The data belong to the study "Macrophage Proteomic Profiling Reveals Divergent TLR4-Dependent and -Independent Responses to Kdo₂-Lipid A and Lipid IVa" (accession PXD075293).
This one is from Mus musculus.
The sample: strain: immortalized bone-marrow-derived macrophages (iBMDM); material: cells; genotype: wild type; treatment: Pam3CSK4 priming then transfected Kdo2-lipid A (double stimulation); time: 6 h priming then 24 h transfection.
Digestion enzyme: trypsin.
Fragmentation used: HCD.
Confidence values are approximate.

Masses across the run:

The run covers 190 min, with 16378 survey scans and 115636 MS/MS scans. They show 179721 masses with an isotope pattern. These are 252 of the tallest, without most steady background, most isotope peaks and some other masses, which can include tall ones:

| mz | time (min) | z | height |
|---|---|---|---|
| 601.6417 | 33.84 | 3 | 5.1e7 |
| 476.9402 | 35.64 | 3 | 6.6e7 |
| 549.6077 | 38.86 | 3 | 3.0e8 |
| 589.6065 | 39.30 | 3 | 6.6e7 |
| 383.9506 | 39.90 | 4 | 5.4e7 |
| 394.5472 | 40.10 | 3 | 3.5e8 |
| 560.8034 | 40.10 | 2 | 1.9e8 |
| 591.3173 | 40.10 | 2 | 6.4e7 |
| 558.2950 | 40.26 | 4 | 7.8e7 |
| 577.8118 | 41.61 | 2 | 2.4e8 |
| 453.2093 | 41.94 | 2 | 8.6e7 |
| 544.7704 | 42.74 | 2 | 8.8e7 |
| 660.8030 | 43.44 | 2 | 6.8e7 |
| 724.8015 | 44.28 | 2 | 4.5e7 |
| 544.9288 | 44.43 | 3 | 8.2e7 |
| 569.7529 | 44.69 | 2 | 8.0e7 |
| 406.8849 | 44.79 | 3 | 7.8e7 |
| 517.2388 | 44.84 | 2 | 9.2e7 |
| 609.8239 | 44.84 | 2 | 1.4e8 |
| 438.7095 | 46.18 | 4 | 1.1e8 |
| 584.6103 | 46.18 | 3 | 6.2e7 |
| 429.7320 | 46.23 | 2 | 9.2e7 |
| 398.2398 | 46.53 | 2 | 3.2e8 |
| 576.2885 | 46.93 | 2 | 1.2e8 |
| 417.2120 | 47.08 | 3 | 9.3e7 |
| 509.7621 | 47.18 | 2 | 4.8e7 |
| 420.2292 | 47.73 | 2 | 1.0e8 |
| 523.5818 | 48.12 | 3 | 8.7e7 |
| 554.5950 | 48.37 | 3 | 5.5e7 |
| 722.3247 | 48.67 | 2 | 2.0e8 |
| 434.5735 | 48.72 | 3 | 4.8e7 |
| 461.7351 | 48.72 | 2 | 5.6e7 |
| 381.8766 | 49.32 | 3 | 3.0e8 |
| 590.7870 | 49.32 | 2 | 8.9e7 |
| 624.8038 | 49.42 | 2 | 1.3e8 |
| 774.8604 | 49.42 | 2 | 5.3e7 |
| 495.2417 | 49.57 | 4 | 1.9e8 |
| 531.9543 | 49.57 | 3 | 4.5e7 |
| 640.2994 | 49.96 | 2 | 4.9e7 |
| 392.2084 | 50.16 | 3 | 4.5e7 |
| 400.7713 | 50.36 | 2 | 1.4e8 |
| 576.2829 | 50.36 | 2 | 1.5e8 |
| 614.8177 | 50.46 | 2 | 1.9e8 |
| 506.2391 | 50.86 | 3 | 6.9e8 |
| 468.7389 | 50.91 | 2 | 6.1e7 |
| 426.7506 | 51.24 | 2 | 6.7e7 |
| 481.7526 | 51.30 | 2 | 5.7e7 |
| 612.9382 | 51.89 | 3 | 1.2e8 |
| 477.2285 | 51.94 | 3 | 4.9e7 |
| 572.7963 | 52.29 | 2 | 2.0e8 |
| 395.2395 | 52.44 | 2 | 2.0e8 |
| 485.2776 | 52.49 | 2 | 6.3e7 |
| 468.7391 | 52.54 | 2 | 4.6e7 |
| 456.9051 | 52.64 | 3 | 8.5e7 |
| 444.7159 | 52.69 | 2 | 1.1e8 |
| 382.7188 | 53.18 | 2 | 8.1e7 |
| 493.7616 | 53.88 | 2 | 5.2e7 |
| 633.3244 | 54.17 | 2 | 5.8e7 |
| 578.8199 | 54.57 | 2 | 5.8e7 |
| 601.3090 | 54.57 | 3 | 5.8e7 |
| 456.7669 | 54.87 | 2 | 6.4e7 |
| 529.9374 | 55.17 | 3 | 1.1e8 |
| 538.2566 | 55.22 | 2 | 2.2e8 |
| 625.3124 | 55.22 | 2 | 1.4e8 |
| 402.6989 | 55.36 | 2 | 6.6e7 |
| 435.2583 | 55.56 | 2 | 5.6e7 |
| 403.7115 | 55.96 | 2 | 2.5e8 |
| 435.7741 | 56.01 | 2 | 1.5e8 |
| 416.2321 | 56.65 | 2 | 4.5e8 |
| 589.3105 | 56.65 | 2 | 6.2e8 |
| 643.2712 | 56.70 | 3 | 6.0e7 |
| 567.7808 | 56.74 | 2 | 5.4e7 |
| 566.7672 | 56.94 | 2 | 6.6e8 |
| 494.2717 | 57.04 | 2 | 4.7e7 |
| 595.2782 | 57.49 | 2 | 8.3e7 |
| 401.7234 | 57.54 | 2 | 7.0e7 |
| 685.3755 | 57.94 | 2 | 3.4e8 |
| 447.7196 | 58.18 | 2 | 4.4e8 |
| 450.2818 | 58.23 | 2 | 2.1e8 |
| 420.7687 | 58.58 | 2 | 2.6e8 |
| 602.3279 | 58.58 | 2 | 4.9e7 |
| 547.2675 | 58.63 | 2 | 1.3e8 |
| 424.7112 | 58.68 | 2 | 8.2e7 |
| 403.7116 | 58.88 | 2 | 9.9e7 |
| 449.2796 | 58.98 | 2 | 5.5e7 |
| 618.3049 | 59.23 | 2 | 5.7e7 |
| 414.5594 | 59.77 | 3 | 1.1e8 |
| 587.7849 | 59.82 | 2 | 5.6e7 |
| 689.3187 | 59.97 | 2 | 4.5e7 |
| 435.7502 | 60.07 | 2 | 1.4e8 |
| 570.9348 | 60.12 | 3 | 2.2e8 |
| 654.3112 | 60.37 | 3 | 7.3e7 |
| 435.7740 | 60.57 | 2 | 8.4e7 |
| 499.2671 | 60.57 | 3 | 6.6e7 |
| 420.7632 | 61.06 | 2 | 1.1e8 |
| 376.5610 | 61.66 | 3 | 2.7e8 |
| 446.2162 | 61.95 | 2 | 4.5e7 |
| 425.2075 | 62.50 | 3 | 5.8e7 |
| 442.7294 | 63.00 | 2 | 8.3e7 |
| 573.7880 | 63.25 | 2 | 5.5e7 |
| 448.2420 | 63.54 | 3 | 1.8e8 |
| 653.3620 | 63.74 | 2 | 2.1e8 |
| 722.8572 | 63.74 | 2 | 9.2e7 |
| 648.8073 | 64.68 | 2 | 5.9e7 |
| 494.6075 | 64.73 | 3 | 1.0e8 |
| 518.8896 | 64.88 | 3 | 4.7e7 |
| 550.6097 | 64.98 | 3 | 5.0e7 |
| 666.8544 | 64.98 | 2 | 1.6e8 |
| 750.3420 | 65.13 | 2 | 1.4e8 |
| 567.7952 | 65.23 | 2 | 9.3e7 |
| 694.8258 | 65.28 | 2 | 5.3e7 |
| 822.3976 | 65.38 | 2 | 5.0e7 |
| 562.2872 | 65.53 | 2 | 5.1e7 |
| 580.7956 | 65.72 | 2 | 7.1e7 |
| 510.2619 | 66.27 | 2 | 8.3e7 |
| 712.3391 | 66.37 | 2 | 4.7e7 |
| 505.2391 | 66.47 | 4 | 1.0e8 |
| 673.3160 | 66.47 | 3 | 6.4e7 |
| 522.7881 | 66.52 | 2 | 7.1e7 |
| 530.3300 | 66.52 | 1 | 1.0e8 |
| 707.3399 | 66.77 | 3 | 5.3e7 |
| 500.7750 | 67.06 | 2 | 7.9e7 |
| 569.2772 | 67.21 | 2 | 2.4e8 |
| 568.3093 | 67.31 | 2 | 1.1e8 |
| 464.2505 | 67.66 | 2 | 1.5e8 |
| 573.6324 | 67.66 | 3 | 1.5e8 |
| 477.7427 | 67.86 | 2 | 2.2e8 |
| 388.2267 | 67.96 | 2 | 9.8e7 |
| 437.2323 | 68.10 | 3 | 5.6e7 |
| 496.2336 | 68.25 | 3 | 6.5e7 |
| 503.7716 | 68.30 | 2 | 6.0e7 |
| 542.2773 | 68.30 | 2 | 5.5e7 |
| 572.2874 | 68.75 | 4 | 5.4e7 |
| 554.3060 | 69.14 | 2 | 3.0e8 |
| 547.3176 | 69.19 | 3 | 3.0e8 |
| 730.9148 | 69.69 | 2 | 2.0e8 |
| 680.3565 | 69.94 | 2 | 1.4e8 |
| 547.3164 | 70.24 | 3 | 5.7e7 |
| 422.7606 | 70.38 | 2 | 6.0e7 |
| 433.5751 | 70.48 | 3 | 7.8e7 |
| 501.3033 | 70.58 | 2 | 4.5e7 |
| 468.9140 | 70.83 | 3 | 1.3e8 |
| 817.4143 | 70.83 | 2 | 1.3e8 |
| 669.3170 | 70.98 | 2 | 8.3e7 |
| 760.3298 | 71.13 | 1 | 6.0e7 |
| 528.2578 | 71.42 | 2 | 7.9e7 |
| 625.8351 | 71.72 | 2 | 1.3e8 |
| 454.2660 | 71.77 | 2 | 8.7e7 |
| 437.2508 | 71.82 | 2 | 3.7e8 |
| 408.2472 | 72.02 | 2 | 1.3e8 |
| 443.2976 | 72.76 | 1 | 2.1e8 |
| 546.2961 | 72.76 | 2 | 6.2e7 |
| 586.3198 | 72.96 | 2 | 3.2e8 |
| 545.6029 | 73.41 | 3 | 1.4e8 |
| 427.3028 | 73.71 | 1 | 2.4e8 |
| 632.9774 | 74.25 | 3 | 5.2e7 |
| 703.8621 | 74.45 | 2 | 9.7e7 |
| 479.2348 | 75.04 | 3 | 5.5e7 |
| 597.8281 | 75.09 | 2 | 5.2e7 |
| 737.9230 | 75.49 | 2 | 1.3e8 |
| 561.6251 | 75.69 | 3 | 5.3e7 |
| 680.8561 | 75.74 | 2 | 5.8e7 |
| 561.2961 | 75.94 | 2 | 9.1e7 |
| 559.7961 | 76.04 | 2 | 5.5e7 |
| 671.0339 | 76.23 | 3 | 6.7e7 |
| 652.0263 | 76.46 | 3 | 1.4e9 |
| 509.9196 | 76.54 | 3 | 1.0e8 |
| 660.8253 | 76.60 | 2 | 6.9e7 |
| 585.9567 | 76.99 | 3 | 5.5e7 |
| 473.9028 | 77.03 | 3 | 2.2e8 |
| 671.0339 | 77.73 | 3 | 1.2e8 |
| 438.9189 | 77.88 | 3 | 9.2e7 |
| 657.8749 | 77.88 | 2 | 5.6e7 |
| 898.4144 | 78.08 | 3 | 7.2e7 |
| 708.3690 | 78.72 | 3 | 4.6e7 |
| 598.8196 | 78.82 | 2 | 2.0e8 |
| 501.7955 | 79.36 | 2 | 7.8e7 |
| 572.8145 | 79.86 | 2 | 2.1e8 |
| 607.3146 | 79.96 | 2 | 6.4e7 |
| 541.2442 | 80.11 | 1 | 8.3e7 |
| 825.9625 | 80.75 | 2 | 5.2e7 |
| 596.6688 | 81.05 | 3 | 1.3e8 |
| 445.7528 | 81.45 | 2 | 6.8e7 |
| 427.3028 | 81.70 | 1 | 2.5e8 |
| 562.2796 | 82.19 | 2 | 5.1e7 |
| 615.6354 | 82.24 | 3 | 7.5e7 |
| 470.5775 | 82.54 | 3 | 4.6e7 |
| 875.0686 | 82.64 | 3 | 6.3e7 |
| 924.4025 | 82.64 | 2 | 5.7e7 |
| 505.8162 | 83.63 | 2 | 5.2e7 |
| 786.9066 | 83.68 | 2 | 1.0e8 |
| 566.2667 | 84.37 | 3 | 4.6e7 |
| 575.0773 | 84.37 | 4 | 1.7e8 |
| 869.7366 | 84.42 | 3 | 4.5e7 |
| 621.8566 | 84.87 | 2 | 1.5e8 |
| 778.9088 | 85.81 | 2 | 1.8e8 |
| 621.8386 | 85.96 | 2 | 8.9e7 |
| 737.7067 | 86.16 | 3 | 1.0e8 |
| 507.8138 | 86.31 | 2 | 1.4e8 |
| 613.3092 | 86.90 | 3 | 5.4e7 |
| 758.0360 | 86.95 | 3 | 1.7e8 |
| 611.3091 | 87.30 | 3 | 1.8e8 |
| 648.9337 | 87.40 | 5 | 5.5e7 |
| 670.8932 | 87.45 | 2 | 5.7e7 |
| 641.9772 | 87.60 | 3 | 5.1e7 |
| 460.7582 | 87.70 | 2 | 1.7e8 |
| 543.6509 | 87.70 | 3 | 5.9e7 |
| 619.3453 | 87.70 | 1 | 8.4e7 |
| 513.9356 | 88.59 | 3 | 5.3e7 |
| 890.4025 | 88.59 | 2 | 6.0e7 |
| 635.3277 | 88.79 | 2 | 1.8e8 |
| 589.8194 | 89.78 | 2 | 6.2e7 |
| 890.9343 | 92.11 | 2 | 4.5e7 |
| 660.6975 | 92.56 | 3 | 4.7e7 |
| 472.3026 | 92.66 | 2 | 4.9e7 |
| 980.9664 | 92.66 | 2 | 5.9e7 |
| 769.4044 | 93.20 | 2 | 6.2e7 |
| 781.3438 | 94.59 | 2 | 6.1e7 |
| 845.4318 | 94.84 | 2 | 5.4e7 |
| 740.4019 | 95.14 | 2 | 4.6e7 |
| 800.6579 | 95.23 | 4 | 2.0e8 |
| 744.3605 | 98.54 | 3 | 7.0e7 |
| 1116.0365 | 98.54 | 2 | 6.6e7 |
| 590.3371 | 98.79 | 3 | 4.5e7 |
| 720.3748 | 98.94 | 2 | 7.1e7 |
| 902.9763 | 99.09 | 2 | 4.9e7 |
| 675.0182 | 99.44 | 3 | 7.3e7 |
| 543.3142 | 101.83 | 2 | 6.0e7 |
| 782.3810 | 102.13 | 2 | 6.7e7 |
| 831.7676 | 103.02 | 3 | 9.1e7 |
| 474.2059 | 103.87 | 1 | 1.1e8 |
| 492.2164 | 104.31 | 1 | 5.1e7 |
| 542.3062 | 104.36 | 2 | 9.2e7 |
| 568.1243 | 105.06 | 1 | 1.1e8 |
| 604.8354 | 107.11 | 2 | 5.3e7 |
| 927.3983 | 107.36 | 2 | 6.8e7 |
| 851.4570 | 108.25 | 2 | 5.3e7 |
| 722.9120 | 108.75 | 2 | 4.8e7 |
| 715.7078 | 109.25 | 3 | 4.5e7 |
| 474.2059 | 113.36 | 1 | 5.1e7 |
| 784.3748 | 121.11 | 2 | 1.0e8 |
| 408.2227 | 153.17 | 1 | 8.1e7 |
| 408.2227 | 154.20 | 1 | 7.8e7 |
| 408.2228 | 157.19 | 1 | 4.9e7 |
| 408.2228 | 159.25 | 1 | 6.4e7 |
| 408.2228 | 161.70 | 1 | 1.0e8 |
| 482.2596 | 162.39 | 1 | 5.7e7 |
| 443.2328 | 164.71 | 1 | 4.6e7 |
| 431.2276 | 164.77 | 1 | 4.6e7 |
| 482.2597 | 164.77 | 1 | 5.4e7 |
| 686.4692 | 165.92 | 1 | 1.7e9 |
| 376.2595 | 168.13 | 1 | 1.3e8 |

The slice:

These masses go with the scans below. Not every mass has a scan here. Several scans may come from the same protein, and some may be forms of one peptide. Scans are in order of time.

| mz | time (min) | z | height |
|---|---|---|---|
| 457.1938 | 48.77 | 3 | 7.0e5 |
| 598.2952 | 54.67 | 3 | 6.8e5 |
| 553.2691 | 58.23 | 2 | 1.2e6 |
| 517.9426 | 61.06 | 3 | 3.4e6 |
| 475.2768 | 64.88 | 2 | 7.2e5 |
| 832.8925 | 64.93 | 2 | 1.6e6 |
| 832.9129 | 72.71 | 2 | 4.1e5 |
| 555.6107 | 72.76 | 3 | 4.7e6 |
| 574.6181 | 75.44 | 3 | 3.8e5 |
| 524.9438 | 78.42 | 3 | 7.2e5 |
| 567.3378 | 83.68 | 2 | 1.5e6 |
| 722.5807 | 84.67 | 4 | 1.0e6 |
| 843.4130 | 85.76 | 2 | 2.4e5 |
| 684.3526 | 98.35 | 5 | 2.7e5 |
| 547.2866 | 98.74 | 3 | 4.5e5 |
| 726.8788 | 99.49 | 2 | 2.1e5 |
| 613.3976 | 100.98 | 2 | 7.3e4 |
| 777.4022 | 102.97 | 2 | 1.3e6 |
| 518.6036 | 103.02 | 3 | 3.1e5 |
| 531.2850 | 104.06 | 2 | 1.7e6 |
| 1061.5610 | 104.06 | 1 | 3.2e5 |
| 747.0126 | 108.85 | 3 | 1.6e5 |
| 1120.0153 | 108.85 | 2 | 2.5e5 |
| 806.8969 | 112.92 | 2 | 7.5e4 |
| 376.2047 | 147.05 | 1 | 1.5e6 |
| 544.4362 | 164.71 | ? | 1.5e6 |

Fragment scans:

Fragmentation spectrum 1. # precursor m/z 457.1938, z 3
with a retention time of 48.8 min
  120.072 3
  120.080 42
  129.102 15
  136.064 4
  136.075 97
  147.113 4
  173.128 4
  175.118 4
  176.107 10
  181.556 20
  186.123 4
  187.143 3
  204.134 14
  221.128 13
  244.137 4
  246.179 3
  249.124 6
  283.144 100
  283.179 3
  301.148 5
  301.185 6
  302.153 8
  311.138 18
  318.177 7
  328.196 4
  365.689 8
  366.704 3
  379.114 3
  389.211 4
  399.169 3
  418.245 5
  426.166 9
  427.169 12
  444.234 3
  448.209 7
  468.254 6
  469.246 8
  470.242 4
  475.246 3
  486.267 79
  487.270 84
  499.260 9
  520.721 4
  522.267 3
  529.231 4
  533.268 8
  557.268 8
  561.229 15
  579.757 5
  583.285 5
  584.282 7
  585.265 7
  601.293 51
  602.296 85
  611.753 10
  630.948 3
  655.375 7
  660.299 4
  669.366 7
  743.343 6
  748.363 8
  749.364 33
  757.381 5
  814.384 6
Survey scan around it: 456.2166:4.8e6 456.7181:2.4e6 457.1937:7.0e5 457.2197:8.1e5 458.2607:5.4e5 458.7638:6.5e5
Marked peaks: 120.080 [immonium F], 129.102 [y1-H2O+], 147.113 [y1+], 186.123 [y2-H2O+], 204.134 [y2+], 221.128 [a2+], 249.124 [b2+], 301.148 [y3-H2O+], 529.231 [y9-CH4SO++], 557.268 [y5+], 561.229 [y9++], 579.757 [y10-CH4SO++], 611.753 [y10++], 743.343 [y6+], 814.384 [y7+]
Best hit: FTC[Carbamidomethyl]M[Oxidation]AWTHDGK
Estimated probability: 90%
Looks chimeric with: YFDPANGK (2+, m/z 456.22): 311.138 [b2+], 318.177 [y3+], 426.166 [b3+], 486.267 [y5+], 601.293 [y6+], 748.363 [y7+]

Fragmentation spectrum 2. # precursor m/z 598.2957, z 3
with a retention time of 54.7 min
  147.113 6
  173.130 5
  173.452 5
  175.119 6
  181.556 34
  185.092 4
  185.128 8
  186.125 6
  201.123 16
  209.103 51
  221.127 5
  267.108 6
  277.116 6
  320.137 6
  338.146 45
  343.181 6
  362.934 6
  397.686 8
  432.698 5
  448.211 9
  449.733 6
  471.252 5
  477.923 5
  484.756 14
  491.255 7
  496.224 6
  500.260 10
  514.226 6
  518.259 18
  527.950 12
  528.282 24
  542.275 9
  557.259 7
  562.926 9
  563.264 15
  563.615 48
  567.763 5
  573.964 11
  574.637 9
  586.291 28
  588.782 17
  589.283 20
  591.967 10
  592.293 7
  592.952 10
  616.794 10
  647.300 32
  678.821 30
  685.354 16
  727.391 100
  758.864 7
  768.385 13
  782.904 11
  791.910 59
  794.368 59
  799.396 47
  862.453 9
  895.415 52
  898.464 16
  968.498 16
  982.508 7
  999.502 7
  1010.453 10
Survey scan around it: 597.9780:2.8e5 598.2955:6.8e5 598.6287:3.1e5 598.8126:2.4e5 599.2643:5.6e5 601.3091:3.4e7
Marked peaks: 147.113 [y1+], 343.181 [b7++], 397.686 [y6++], 448.211 [y7++], 449.733 [b9++], 471.252 [b5+], 491.255 [b10-H2O++], 500.260 [b10++], 518.259 [y4+], 586.291 [b6+], 592.293 [precursor-H2O+++], 647.300 [y5+], 685.354 [b7+], 794.368 [y6+], 799.396 [b8+], 895.415 [y7+], 898.464 [b9+], 999.502 [b10+]
Best hit: KAAAEDVNVTFEDQQK
Estimated probability: 99%

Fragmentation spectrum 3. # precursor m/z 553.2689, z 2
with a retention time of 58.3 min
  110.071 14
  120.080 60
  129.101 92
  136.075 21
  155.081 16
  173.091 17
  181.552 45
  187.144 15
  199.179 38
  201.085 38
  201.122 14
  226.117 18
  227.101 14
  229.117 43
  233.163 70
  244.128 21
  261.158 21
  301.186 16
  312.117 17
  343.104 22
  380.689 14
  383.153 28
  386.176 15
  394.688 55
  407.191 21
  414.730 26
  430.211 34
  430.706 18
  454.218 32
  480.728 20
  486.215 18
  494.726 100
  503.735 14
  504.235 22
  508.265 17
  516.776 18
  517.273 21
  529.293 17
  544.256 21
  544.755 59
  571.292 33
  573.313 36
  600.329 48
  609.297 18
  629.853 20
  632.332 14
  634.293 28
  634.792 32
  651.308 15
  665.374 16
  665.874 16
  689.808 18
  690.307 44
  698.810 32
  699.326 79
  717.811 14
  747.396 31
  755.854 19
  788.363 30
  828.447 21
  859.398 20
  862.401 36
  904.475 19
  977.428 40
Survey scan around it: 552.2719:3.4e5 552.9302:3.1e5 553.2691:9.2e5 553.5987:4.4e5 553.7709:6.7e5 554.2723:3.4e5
Marked peaks: 110.071 [immonium H], 120.080 [immonium F], 136.075 [immonium Y], 226.117 [b2-H2O+], 227.101 [b2-NH3+], 229.117 [y2-H2O+], 244.128 [b2+], 386.176 [b6-NH3++], 394.688 [b6++], 407.191 [b3+], 430.211 [b7++], 486.215 [b8-NH3++], 494.726 [b8++], 504.235 [b4+], 544.256 [precursor-H2O++], 544.755 [precursor-NH3++], 634.293 [b5-NH3+], 651.308 [b5+], 788.363 [b6+], 859.398 [b7+], 862.401 [y7+], 977.428 [y8+]
Best hit: KDYPFHAEV
Estimated probability: 99%

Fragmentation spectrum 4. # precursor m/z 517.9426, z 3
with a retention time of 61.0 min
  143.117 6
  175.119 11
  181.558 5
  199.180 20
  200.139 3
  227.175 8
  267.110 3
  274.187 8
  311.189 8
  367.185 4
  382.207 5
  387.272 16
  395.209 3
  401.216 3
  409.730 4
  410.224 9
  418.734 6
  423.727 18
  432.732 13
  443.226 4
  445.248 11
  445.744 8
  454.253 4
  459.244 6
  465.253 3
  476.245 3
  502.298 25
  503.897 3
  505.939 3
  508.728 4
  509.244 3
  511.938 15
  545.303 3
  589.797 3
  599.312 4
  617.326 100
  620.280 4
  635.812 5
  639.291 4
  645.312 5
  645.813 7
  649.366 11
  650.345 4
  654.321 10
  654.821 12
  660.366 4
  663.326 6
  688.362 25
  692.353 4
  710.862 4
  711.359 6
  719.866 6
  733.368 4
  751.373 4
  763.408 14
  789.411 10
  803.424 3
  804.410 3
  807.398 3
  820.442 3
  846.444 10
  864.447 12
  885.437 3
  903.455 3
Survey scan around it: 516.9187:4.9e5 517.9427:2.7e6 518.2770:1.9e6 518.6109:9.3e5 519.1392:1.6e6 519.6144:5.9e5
Marked peaks: 175.119 [y1+], 199.180 [a2+], 227.175 [b2+], 267.110 [EH internal], 274.187 [y2+], 382.207 [b7++], 387.272 [y3+], 395.209 [y7++], 423.727 [b8-H2O++], 432.732 [b8++], 443.226 [y8-H2O++], 459.244 [b9-H2O++], 502.298 [y4+], 511.938 [precursor-H2O+++], 589.797 [y11-H2O++], 599.312 [y5-H2O+], 617.326 [y5+], 649.366 [b6+], 654.321 [y12-H2O++], 654.821 [y12-H2O++ 13C], 663.326 [y12++], 688.362 [y6+], 710.862 [y13-H2O++], 711.359 [y13-NH3++], 719.866 [y13++], 763.408 [b7+], 789.411 [y7+], 846.444 [b8-H2O+], 885.437 [y8-H2O+], 903.455 [y8+]
Best hit: LIEHGVNTADDLVR
Estimated probability: 99%

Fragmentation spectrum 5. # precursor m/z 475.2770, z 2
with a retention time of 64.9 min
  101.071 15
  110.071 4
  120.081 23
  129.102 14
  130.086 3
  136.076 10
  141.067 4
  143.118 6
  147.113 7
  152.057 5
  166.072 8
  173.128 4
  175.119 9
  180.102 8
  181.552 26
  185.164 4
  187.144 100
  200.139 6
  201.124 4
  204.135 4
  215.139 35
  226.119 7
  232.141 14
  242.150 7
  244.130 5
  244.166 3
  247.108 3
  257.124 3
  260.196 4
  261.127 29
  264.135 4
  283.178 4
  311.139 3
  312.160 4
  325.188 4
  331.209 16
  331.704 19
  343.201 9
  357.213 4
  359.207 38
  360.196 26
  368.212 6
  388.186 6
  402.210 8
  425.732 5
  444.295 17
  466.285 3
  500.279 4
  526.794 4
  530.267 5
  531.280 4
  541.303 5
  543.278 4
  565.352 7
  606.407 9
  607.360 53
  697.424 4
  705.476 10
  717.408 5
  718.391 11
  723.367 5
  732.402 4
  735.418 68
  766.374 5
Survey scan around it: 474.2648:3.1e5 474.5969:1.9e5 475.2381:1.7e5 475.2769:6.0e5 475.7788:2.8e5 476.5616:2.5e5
Marked peaks: 101.071 [immonium Q], 136.076 [immonium Y], 175.119 [y1+], 187.144 [a2+], 215.139 [b2+], 232.141 [y2+], 242.150 [LQ internal], 325.188 [b3-H2O+], 331.209 [y3+], 343.201 [b3+], 368.212 [y6++], 444.295 [y4+], 607.360 [y5+], 718.391 [y6-NH3+], 735.418 [y6+]
Best hit: TLQYIVGR
Estimated probability: 99%

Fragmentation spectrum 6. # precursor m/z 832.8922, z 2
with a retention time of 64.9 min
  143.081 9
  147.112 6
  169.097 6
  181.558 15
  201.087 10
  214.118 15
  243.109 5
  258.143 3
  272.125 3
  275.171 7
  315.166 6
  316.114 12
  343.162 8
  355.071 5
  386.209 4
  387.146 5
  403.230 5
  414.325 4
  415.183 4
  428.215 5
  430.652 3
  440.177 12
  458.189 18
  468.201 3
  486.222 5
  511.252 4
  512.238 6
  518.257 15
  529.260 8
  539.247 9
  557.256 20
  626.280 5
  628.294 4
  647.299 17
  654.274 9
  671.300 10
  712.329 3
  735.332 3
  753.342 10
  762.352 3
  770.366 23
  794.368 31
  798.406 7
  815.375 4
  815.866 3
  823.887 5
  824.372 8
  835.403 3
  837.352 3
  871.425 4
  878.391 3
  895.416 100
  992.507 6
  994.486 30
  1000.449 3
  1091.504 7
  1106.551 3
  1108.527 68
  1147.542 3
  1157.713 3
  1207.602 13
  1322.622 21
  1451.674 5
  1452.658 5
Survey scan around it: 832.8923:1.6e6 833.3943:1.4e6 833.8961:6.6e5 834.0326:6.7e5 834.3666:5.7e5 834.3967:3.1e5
Against scan 2, this peptide measures about 128.10 Da lighter. Recurring here: that scan's y1+, y4+, y5+, y6+ and y7+. Shifted by that mass: scan 2's b5+ to 343.162 (b4+ here), b6+ to 458.189 (b5+ here), b7+ to 557.256 (b6+ here), b8+ to 671.300 (b7+ here), b9+ to 770.366 (b8+ here).
Marked peaks: 143.081 [b2+], 147.112 [y1+], 201.087 [AE internal], 214.118 [b3+], 258.143 [y2-NH3+], 272.125 [AAE internal], 275.171 [y2+], 315.166 [a4+], 316.114 [AED internal], 343.162 [b4+], 403.230 [y3+], 415.183 [AEDV internal], 428.215 [DVNV internal], 440.177 [b5-H2O+], 458.189 [b5+], 518.257 [y4+], 529.260 [a6+], 539.247 [b6-H2O+], 557.256 [b6+], 647.299 [y5+], 654.274 [b7-NH3+], 671.300 [b7+], 753.342 [b8-NH3+], 770.366 [b8+], 794.368 [y6+], 823.887 [precursor-H2O++], 824.372 [precursor-NH3++], 878.391 [y7-NH3+], 895.416 [y7+], 994.486 [y8+], 1091.504 [y9-NH3+], 1108.527 [y9+], 1207.602 [y10+], 1322.622 [y11+], 1451.674 [y12+]
Best hit: AAAEDVNVTFEDQQK
Estimated probability: 99%

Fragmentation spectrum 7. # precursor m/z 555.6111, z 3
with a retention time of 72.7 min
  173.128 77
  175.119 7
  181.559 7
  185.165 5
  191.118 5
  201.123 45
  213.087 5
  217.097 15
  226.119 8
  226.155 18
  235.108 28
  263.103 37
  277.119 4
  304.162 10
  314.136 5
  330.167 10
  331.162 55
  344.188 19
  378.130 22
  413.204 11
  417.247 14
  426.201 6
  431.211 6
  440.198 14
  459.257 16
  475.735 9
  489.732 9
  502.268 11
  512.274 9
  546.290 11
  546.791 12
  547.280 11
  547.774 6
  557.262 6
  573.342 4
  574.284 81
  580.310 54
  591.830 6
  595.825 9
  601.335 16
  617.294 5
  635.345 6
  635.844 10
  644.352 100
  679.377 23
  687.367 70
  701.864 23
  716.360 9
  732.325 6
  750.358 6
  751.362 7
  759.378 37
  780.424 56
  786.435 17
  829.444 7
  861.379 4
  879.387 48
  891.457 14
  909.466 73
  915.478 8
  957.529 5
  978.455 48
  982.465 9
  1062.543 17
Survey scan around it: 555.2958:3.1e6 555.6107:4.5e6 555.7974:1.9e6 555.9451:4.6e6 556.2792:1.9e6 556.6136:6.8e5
Marked peaks: 213.087 [DP internal], 226.119 [PQ internal], 226.155 [PK internal], 235.108 [a2+], 263.103 [b2+], 277.119 [FE internal], 314.136 [y3-NH3+], 331.162 [y3+], 344.188 [y6++], 378.130 [b3+], 440.198 [b7++], 459.257 [y4+], 489.732 [b8++], 502.268 [PKFE internal], 557.262 [y5-NH3+], 574.284 [y5+], 595.825 [y10++], 601.335 [PKFEV internal], 635.345 [y11-H2O++], 635.844 [y11-NH3++], 644.352 [y11++], 687.367 [y6+], 701.864 [y12++], 716.360 [b12++], 759.378 [y13++], 786.435 [y7+], 861.379 [b7-H2O+], 879.387 [b7+], 915.478 [y8+], 978.455 [b8+], 1062.543 [y9+]
Best hit: FDDPKFEVIDKPQS
Estimated probability: 99%
Looks chimeric with: SLETVYLER (2+, m/z 555.30): 175.119 [y1+], 201.123 [b2+], 304.162 [y2+], 330.167 [b3+], 417.247 [y3+], 431.211 [b4+], 580.310 [y4+], 679.377 [y5+], 780.424 [y6+], 909.466 [y7+]

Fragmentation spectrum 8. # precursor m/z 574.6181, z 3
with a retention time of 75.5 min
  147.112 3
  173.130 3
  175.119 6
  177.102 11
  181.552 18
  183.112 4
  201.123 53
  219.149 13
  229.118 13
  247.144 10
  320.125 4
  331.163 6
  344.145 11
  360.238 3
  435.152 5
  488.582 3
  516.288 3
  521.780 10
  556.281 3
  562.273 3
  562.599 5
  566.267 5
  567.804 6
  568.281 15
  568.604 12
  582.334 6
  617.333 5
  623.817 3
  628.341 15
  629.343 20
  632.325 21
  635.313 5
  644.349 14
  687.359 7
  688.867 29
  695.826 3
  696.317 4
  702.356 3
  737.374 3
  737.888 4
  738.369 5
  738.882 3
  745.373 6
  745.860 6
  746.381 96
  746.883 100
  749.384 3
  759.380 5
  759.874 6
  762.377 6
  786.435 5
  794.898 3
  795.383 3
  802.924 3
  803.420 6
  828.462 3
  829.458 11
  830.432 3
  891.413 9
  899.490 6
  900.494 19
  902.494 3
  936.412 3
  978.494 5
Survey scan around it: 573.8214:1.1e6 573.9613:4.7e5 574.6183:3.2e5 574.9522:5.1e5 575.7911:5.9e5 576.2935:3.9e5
Marked peaks: 177.102 [a1+], 320.125 [b2+], 331.163 [y3+], 435.152 [b3+], 556.281 [y5-H2O+], 566.267 [b9-NH3++], 644.349 [y11++], 759.380 [y13++], 786.435 [y7+], 936.412 [b7+]
Best hit: [Carbamidomethyl]-FDDPKFEVIDKPQS
Estimated probability: 40%
Other candidates: another sequence or form (confidence 60%)

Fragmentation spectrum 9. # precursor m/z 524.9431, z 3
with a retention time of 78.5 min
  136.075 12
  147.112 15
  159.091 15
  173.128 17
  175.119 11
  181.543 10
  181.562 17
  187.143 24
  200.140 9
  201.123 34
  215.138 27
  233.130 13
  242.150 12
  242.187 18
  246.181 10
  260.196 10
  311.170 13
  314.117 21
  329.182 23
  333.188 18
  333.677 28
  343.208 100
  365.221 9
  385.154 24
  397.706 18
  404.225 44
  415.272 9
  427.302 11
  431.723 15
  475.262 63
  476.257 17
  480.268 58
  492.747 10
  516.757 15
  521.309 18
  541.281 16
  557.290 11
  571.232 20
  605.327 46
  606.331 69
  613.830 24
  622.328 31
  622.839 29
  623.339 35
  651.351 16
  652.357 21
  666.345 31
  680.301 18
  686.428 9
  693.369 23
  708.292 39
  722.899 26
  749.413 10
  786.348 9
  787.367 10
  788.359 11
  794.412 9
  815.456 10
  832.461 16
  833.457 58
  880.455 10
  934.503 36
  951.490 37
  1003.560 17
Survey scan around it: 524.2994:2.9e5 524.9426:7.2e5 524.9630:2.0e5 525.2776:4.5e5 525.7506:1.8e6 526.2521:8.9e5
Marked peaks: 175.119 [y1+], 333.188 [y3+], 404.225 [y4+], 431.723 [b8-H2O++], 475.262 [y5+], 622.328 [y6+], 651.351 [b6+], 693.369 [y7+], 880.455 [b8+], 951.490 [b9+]
Best hit: SVVHEVTQAFAAASR
Estimated probability: 99%

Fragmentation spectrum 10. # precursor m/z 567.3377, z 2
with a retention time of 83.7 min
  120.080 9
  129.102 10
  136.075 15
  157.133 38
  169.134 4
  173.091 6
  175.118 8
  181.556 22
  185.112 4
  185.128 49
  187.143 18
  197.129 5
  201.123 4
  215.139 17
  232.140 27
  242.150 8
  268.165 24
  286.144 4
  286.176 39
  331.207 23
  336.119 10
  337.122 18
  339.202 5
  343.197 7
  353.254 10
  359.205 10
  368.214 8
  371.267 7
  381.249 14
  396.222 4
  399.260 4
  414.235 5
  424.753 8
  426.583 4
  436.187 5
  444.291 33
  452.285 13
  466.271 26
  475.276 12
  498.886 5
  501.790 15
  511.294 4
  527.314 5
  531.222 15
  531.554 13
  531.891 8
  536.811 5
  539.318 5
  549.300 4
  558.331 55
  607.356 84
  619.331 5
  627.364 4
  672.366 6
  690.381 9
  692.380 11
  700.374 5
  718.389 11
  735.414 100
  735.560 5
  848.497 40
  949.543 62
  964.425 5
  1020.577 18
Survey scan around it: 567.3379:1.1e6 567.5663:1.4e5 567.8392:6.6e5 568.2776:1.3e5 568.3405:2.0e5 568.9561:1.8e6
Compared with scan 5, the neutral mass is about 184.12 Da heavier. Recurring here: scan 5's y1+, y2+, y3+, y4+, y5+, y6+ and y6++. Shifted by that mass: scan 5's b2+ to 399.260 (b4+ here), b3+ to 527.314 (b5+ here).
Marked peaks: 136.075 [immonium Y], 157.133 [a2+], 173.091 [AT internal], 175.118 [y1+], 185.128 [b2+], 187.143 [TL-CO internal], 197.129 [TL-H2O internal], 215.139 [TL internal], 232.140 [y2+], 242.150 [LQ internal], 268.165 [b3-H2O+], 286.176 [b3+], 331.207 [y3+], 343.197 [TLQ internal], 368.214 [y6++], 371.267 [a4+], 381.249 [b4-H2O+], 399.260 [b4+], 414.235 [ATLQ internal], 424.753 [y7++], 444.291 [y4+], 466.271 [y8-H2O++], 475.276 [y8++], 501.790 [y9-H2O++], 527.314 [b5+], 558.331 [precursor-H2O++], 607.356 [y5+], 672.366 [b6-H2O+], 690.381 [b6+], 718.389 [y6-NH3+], 735.414 [y6+], 848.497 [y7+], 949.543 [y8+], 1020.577 [y9+]
Best hit: IATLQYIVGR
Estimated probability: 99%

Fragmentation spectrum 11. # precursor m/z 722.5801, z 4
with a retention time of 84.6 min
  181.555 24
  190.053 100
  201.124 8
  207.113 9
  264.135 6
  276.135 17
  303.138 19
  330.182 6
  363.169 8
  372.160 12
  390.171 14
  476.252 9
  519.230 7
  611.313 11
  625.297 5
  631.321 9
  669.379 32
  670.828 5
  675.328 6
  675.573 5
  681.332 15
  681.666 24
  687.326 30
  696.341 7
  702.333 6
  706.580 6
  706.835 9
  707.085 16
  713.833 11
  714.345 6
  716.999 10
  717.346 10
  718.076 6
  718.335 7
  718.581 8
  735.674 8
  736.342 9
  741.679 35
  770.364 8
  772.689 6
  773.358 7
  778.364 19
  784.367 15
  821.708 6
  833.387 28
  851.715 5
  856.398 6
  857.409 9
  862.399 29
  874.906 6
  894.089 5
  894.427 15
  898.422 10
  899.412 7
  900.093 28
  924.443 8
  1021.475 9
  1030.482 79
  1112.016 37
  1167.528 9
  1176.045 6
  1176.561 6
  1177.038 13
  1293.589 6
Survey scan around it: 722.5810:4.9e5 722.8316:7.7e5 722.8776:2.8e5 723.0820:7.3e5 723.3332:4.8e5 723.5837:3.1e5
Marked peaks: 190.053 [b1+], 201.124 [LS internal], 276.135 [FQ internal], 303.138 [b2+], 363.169 [SFQ internal], 372.160 [b3-H2O+], 390.171 [b3+], 476.252 [LSFQ internal], 519.230 [b4-H2O+], 625.297 [y20++++], 631.321 [PDVYR internal], 687.326 [y17+++], 706.580 [precursor-CH4SO++++], 706.835 [precursor-CH4SO++++ 13C], 707.085 [precursor-CH4SO++++ 13C2], 718.076 [precursor-H2O++++], 741.679 [y18+++], 770.364 [y6+], 784.367 [y19+++], 833.387 [y20+++], 862.399 [y21+++], 874.906 [y14++], 898.422 [y7+], 900.093 [y22+++], 924.443 [y15++], 1021.475 [y17-H2O++], 1030.482 [y17++], 1112.016 [y18++], 1167.528 [y19-NH3++], 1176.045 [y19++]
Best hit: [Acetyl]-M[Oxidation]LSFQYPDVYRDETSVQEYHGHK
Estimated probability: 90%

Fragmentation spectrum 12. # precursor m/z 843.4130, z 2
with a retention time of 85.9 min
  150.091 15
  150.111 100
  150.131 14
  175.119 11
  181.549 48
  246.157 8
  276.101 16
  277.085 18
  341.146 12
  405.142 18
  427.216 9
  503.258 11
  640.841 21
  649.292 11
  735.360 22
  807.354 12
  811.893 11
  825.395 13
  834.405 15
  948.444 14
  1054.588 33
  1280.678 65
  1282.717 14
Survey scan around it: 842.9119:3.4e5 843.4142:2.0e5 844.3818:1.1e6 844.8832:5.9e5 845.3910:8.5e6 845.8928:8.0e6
Marked peaks: 175.119 [y1+], 246.157 [y2+], 276.101 [b3+], 341.146 [b4-CH4SO+], 405.142 [b4+], 503.258 [y4+], 640.841 [y11++], 834.405 [precursor-NH3++], 1054.588 [y9+], 1280.678 [y11+]
Best hit: GAM[Oxidation]EPEPEVLLQEAR isolated at M+1
Estimated probability: 85%
Other candidates: another sequence or form (confidence 15%)

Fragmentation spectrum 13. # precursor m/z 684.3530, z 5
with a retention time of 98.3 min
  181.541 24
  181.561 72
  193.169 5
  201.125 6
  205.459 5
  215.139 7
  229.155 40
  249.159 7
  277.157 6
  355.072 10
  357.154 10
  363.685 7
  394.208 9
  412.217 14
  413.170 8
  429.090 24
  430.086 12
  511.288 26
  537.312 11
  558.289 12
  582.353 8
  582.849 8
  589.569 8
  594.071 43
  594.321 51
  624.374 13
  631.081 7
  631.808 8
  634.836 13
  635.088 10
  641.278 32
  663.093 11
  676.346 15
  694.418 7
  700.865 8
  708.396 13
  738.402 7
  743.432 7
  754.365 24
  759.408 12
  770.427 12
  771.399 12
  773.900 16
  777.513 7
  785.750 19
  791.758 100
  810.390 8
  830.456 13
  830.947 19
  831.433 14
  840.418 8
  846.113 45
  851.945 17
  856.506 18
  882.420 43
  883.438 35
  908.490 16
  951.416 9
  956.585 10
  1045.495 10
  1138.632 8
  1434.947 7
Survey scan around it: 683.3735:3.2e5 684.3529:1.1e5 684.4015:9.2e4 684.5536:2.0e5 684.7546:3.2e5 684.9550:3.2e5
Marked peaks: 413.170 [PEAD internal], 582.353 [y10++], 582.849 [y10++ 13C], 641.278 [b6+], 694.418 [y6+], 708.396 [y12++], 754.365 [b7+], 759.408 [y20+++], 791.758 [y21+++], 846.113 [y22+++], 851.945 [y15++], 882.420 [b8+], 908.490 [y16++], 1045.495 [b9+]
Best hit: LPEADDIQYPSM[Oxidation]LLLTADHDDRVVPLHSLK
Estimated probability: 90%

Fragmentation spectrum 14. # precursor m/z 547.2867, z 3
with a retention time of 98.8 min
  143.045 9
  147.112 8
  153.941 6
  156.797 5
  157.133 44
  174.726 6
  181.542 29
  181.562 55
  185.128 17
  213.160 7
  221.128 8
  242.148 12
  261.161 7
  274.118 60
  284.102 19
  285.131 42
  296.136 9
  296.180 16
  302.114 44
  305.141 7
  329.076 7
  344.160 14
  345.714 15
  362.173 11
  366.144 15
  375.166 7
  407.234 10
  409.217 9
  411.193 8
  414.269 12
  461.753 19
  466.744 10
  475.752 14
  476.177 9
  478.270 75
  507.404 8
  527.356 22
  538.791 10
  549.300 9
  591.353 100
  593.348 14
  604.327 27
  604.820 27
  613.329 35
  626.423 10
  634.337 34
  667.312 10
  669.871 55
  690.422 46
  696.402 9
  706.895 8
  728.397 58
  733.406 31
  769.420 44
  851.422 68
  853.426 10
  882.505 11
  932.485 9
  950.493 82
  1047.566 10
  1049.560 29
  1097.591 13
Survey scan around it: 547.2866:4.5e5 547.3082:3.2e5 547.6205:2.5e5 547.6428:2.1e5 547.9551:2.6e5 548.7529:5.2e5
Marked peaks: 147.112 [y1+], 274.118 [a2+], 284.102 [b2-H2O+], 302.114 [b2+], 549.300 [y10++], 604.327 [y11-H2O++], 604.820 [y11-NH3++], 613.329 [y5+], 669.871 [y12++], 769.420 [y7+], 853.426 [b7-H2O+], 882.505 [y8+], 1097.591 [y10+]
Best hit: DWIQNTLGVSLEHK
Estimated probability: 90%
Looks chimeric with: ALTGHLEEVVLAM[Oxidation]LK (3+, m/z 547.31): 185.128 [b2+], 407.234 [y3+], 478.270 [y4+], 591.353 [y5+], 690.422 [y6+], 851.422 [b8+], 950.493 [b9+], 1047.566 [y9+], 1049.560 [b10+]

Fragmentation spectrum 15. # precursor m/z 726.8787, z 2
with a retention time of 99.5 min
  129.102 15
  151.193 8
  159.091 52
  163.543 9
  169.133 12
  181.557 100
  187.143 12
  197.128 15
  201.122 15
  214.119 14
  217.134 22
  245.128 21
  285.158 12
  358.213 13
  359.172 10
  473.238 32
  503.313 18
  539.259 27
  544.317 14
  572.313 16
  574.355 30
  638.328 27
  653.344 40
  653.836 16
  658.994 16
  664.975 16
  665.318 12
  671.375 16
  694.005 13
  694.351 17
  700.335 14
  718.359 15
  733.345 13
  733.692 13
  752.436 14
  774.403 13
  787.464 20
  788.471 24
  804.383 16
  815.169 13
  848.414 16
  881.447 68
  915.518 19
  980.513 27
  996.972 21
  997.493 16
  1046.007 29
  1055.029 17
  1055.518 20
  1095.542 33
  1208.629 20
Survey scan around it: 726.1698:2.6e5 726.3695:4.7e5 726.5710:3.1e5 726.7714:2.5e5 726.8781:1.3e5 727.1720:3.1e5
Marked peaks: 217.134 [a2+], 245.128 [b2+], 358.213 [b3+], 473.238 [b4+], 539.259 [y5+], 544.317 [a5+], 572.313 [b5+], 638.328 [y6+], 653.344 [y13++], 718.359 [precursor-NH3++], 881.447 [y9+], 980.513 [y10+], 1095.542 [y11+], 1208.629 [y12+]
Best hit: FPLDVGSVVGYSGR
Estimated probability: 99%

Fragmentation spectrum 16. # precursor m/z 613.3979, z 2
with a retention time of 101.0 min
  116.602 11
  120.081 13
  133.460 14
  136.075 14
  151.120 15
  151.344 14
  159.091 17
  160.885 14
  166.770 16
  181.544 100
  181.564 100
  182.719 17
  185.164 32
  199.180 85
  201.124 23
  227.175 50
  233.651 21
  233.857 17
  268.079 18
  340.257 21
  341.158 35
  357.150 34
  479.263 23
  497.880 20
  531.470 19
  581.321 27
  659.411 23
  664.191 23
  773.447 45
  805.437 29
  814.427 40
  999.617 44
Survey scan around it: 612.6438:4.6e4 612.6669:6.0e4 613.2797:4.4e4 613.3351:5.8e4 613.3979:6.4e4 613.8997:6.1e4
Marked peaks: no ion series assigned
Best hit: unknown

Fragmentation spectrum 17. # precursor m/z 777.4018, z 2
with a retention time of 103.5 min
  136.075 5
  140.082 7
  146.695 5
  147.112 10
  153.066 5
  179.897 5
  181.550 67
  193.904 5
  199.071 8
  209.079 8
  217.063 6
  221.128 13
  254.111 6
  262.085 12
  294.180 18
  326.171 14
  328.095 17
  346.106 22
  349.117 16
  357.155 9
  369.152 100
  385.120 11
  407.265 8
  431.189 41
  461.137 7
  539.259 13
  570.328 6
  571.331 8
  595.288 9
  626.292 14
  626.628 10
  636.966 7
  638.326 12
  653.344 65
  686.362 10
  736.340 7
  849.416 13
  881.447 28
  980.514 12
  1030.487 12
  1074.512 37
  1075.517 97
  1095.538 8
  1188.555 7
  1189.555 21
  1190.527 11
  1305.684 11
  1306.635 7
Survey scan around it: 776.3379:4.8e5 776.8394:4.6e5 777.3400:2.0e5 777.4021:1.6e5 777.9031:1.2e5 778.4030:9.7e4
Compared with scan 15, the neutral mass is about 101.05 Da heavier. Recurring here: scan 15's y5+, y6+, y9+, y10+, y11+ and y13++.
Marked peaks: 136.075 [immonium Y], 221.128 [a2+], 539.259 [y5+], 638.326 [y6+], 653.344 [y13++], 881.447 [y9+], 980.514 [y10+], 1095.538 [y11+], 1305.684 [y13+]
Best hit: TFPLDVGSVVGYSGR
Estimated probability: 90%

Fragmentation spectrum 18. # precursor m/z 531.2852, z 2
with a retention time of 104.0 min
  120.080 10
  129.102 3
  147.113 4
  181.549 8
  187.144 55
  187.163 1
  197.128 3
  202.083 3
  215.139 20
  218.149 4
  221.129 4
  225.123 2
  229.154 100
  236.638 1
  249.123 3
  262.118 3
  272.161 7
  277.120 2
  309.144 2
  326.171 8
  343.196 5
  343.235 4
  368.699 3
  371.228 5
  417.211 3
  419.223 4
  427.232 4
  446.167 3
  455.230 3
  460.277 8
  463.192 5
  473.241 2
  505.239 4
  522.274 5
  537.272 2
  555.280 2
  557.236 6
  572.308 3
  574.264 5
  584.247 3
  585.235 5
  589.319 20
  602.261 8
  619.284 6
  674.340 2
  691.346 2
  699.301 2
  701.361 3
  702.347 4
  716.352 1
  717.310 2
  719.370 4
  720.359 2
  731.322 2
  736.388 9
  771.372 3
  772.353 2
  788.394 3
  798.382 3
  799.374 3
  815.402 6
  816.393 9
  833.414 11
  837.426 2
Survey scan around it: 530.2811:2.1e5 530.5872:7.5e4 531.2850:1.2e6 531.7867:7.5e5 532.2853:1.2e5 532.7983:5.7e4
Marked peaks: 120.080 [immonium F], 187.144 [a2+], 197.128 [b2-H2O+], 202.083 [SN internal], 215.139 [b2+], 229.154 [y2+], 262.118 [NF internal], 272.161 [b3+], 326.171 [y3-NH3+], 343.196 [y3+], 343.235 [a4+], 371.228 [b4+], 463.192 [SNFN internal], 473.241 [y4-NH3+], 522.274 [precursor-H2O++], 555.280 [b6-NH3+], 572.308 [b6+], 691.346 [y6+], 701.361 [b7-H2O+], 702.347 [b7-NH3+], 719.370 [b7+], 815.402 [b8-H2O+], 816.393 [b8-NH3+], 833.414 [b8+]
Best hit: TIGVSNFNPL
Estimated probability: 99%

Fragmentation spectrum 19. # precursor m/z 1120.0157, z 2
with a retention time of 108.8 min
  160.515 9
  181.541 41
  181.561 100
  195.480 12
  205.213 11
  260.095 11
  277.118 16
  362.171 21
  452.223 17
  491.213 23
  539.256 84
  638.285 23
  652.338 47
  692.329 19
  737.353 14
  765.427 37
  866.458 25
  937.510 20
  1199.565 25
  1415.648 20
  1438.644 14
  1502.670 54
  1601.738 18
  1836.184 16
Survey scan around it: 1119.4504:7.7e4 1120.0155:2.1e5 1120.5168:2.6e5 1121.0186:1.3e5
Marked peaks: 277.118 [FE internal], 362.171 [b3+], 452.223 [y3+], 491.213 [DFEV internal], 539.256 [y4+], 638.285 [b5+], 652.338 [y5+], 737.353 [b6+], 765.427 [y6+], 866.458 [y7+], 937.510 [y8+], 1199.565 [y10+], 1415.648 [y12+], 1502.670 [y13+], 1601.738 [y14+]
Best hit: VFDFEVSSEDM[Oxidation]ATLLSYNR
Estimated probability: 98%

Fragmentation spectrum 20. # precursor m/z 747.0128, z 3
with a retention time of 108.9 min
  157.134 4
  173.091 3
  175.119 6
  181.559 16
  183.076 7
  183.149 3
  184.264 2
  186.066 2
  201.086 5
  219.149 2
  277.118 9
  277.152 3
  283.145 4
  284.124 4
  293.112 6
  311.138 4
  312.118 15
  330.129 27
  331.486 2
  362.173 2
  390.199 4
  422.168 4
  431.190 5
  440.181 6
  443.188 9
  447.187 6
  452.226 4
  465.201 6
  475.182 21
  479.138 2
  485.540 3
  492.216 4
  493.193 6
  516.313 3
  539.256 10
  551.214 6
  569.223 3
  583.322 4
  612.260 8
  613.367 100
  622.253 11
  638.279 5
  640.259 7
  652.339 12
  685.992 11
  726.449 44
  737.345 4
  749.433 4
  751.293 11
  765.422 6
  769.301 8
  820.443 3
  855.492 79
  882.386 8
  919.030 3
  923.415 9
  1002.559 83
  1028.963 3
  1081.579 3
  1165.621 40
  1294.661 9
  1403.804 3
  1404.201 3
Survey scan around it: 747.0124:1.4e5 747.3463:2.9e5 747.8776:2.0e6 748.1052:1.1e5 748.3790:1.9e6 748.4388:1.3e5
The same neutral mass as scan 19, in a different charge state and at about the same time. Recurring here: that scan's b3+, b5+, b6+, y3+, y4+, y5+ and y6+.
Marked peaks: 175.119 [y1+], 219.149 [a2+], 362.173 [b3+], 452.226 [y3+], 539.256 [y4+], 638.279 [b5+], 652.339 [y5+], 737.345 [b6+], 765.422 [y6+]
Best hit: VFDFEVSSEDM[Oxidation]ATLLSYNR
Estimated probability: 90%
Looks chimeric with: EAEYFELPELVR (2+, m/z 747.88): 201.086 [b2+], 330.129 [b3+], 493.193 [b4+], 516.313 [y4+], 613.367 [y5+], 640.259 [b5+], 726.449 [y6+], 769.301 [b6+], 855.492 [y7+], 882.386 [b7+], 1002.559 [y8+], 1165.621 [y9+], 1294.661 [y10+]

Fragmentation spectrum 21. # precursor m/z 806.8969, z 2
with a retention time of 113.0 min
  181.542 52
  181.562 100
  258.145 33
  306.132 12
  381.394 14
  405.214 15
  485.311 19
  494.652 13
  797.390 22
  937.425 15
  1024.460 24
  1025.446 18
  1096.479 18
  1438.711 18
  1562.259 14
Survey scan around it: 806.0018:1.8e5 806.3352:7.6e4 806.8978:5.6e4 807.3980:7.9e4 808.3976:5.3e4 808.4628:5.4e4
Marked peaks: 258.145 [b3+], 405.214 [b4+], 937.425 [y7+], 1024.460 [y8+]
Best hit: SGIFLASELEDFER
Estimated probability: 90%

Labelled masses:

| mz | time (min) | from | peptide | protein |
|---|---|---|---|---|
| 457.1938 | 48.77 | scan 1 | FTC[Carbamidomethyl]M[Oxidation]AWTHDGK | Prep |
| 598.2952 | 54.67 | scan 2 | KAAAEDVNVTFEDQQK | Pfdn4 |
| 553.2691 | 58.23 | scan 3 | KDYPFHAEV | Akr1b1 |
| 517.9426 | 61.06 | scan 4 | LIEHGVNTADDLVR | Crlf3 |
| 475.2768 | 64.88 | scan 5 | TLQYIVGR | Prep |
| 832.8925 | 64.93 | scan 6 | AAAEDVNVTFEDQQK | Pfdn4 |
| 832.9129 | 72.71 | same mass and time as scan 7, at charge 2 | FDDPKFEVIDKPQS | Atp5pf |
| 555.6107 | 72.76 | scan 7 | FDDPKFEVIDKPQS | Atp5pf |
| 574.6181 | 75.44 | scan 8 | [Carbamidomethyl]-FDDPKFEVIDKPQS (only a guess) | Atp5pf, if the peptide is right |
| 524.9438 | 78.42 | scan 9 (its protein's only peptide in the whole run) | SVVHEVTQAFAAASR | Rex1bd (rests on one peptide) |
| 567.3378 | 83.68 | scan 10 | IATLQYIVGR | Prep |
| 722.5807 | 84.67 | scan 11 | [Acetyl]-M[Oxidation]LSFQYPDVYRDETSVQEYHGHK | Prep |
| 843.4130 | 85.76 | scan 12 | GAM[Oxidation]EPEPEVLLQEAR isolated at M+1 | Crlf3 |
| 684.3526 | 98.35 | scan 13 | LPEADDIQYPSM[Oxidation]LLLTADHDDRVVPLHSLK | Prep |
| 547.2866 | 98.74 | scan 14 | DWIQNTLGVSLEHK | Agps |
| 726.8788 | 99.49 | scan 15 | FPLDVGSVVGYSGR | Prep |
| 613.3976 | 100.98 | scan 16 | unassigned | - |
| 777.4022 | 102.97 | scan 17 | TFPLDVGSVVGYSGR | Prep |
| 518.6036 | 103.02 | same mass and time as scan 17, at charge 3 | TFPLDVGSVVGYSGR | Prep |
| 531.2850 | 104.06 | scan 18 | TIGVSNFNPL | Akr1b1 |
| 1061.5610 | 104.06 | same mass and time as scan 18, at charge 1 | TIGVSNFNPL | Akr1b1 |
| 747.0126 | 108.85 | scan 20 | VFDFEVSSEDM[Oxidation]ATLLSYNR | Akr1b1 |
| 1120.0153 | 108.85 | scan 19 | VFDFEVSSEDM[Oxidation]ATLLSYNR | Akr1b1 |
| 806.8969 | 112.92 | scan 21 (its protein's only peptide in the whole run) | SGIFLASELEDFER | Spg11 (rests on one peptide) |
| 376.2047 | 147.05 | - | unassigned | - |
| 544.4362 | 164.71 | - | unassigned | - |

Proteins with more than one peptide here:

- Scans 1, 5, 10, 11, 13, 15 and 17: 7 peptides of Prolyl endopeptidase (Prep, Q9QUR6). These scans cover residues 1-23, 173-183, 374-388, 622-651 and 653-662 of its 710 residues.
- Scans 2 and 6: 2 peptides of Prefoldin subunit 4 (Pfdn4, Q3UWL8). These scans cover residues 7-22 of its 134 residues.
- Scans 3, 18, 19 and 20: 3 peptides of Aldo-keto reductase family 1 member B1 (Akr1b1, P45376). These scans cover residues 156-165, 276-294 and 308-316 of its 316 residues.
- Scans 4 and 12: 2 peptides of Cytokine receptor-like factor 3 (Crlf3, Q9Z2L7). These scans cover residues 3-17 and 98-111 of its 442 residues.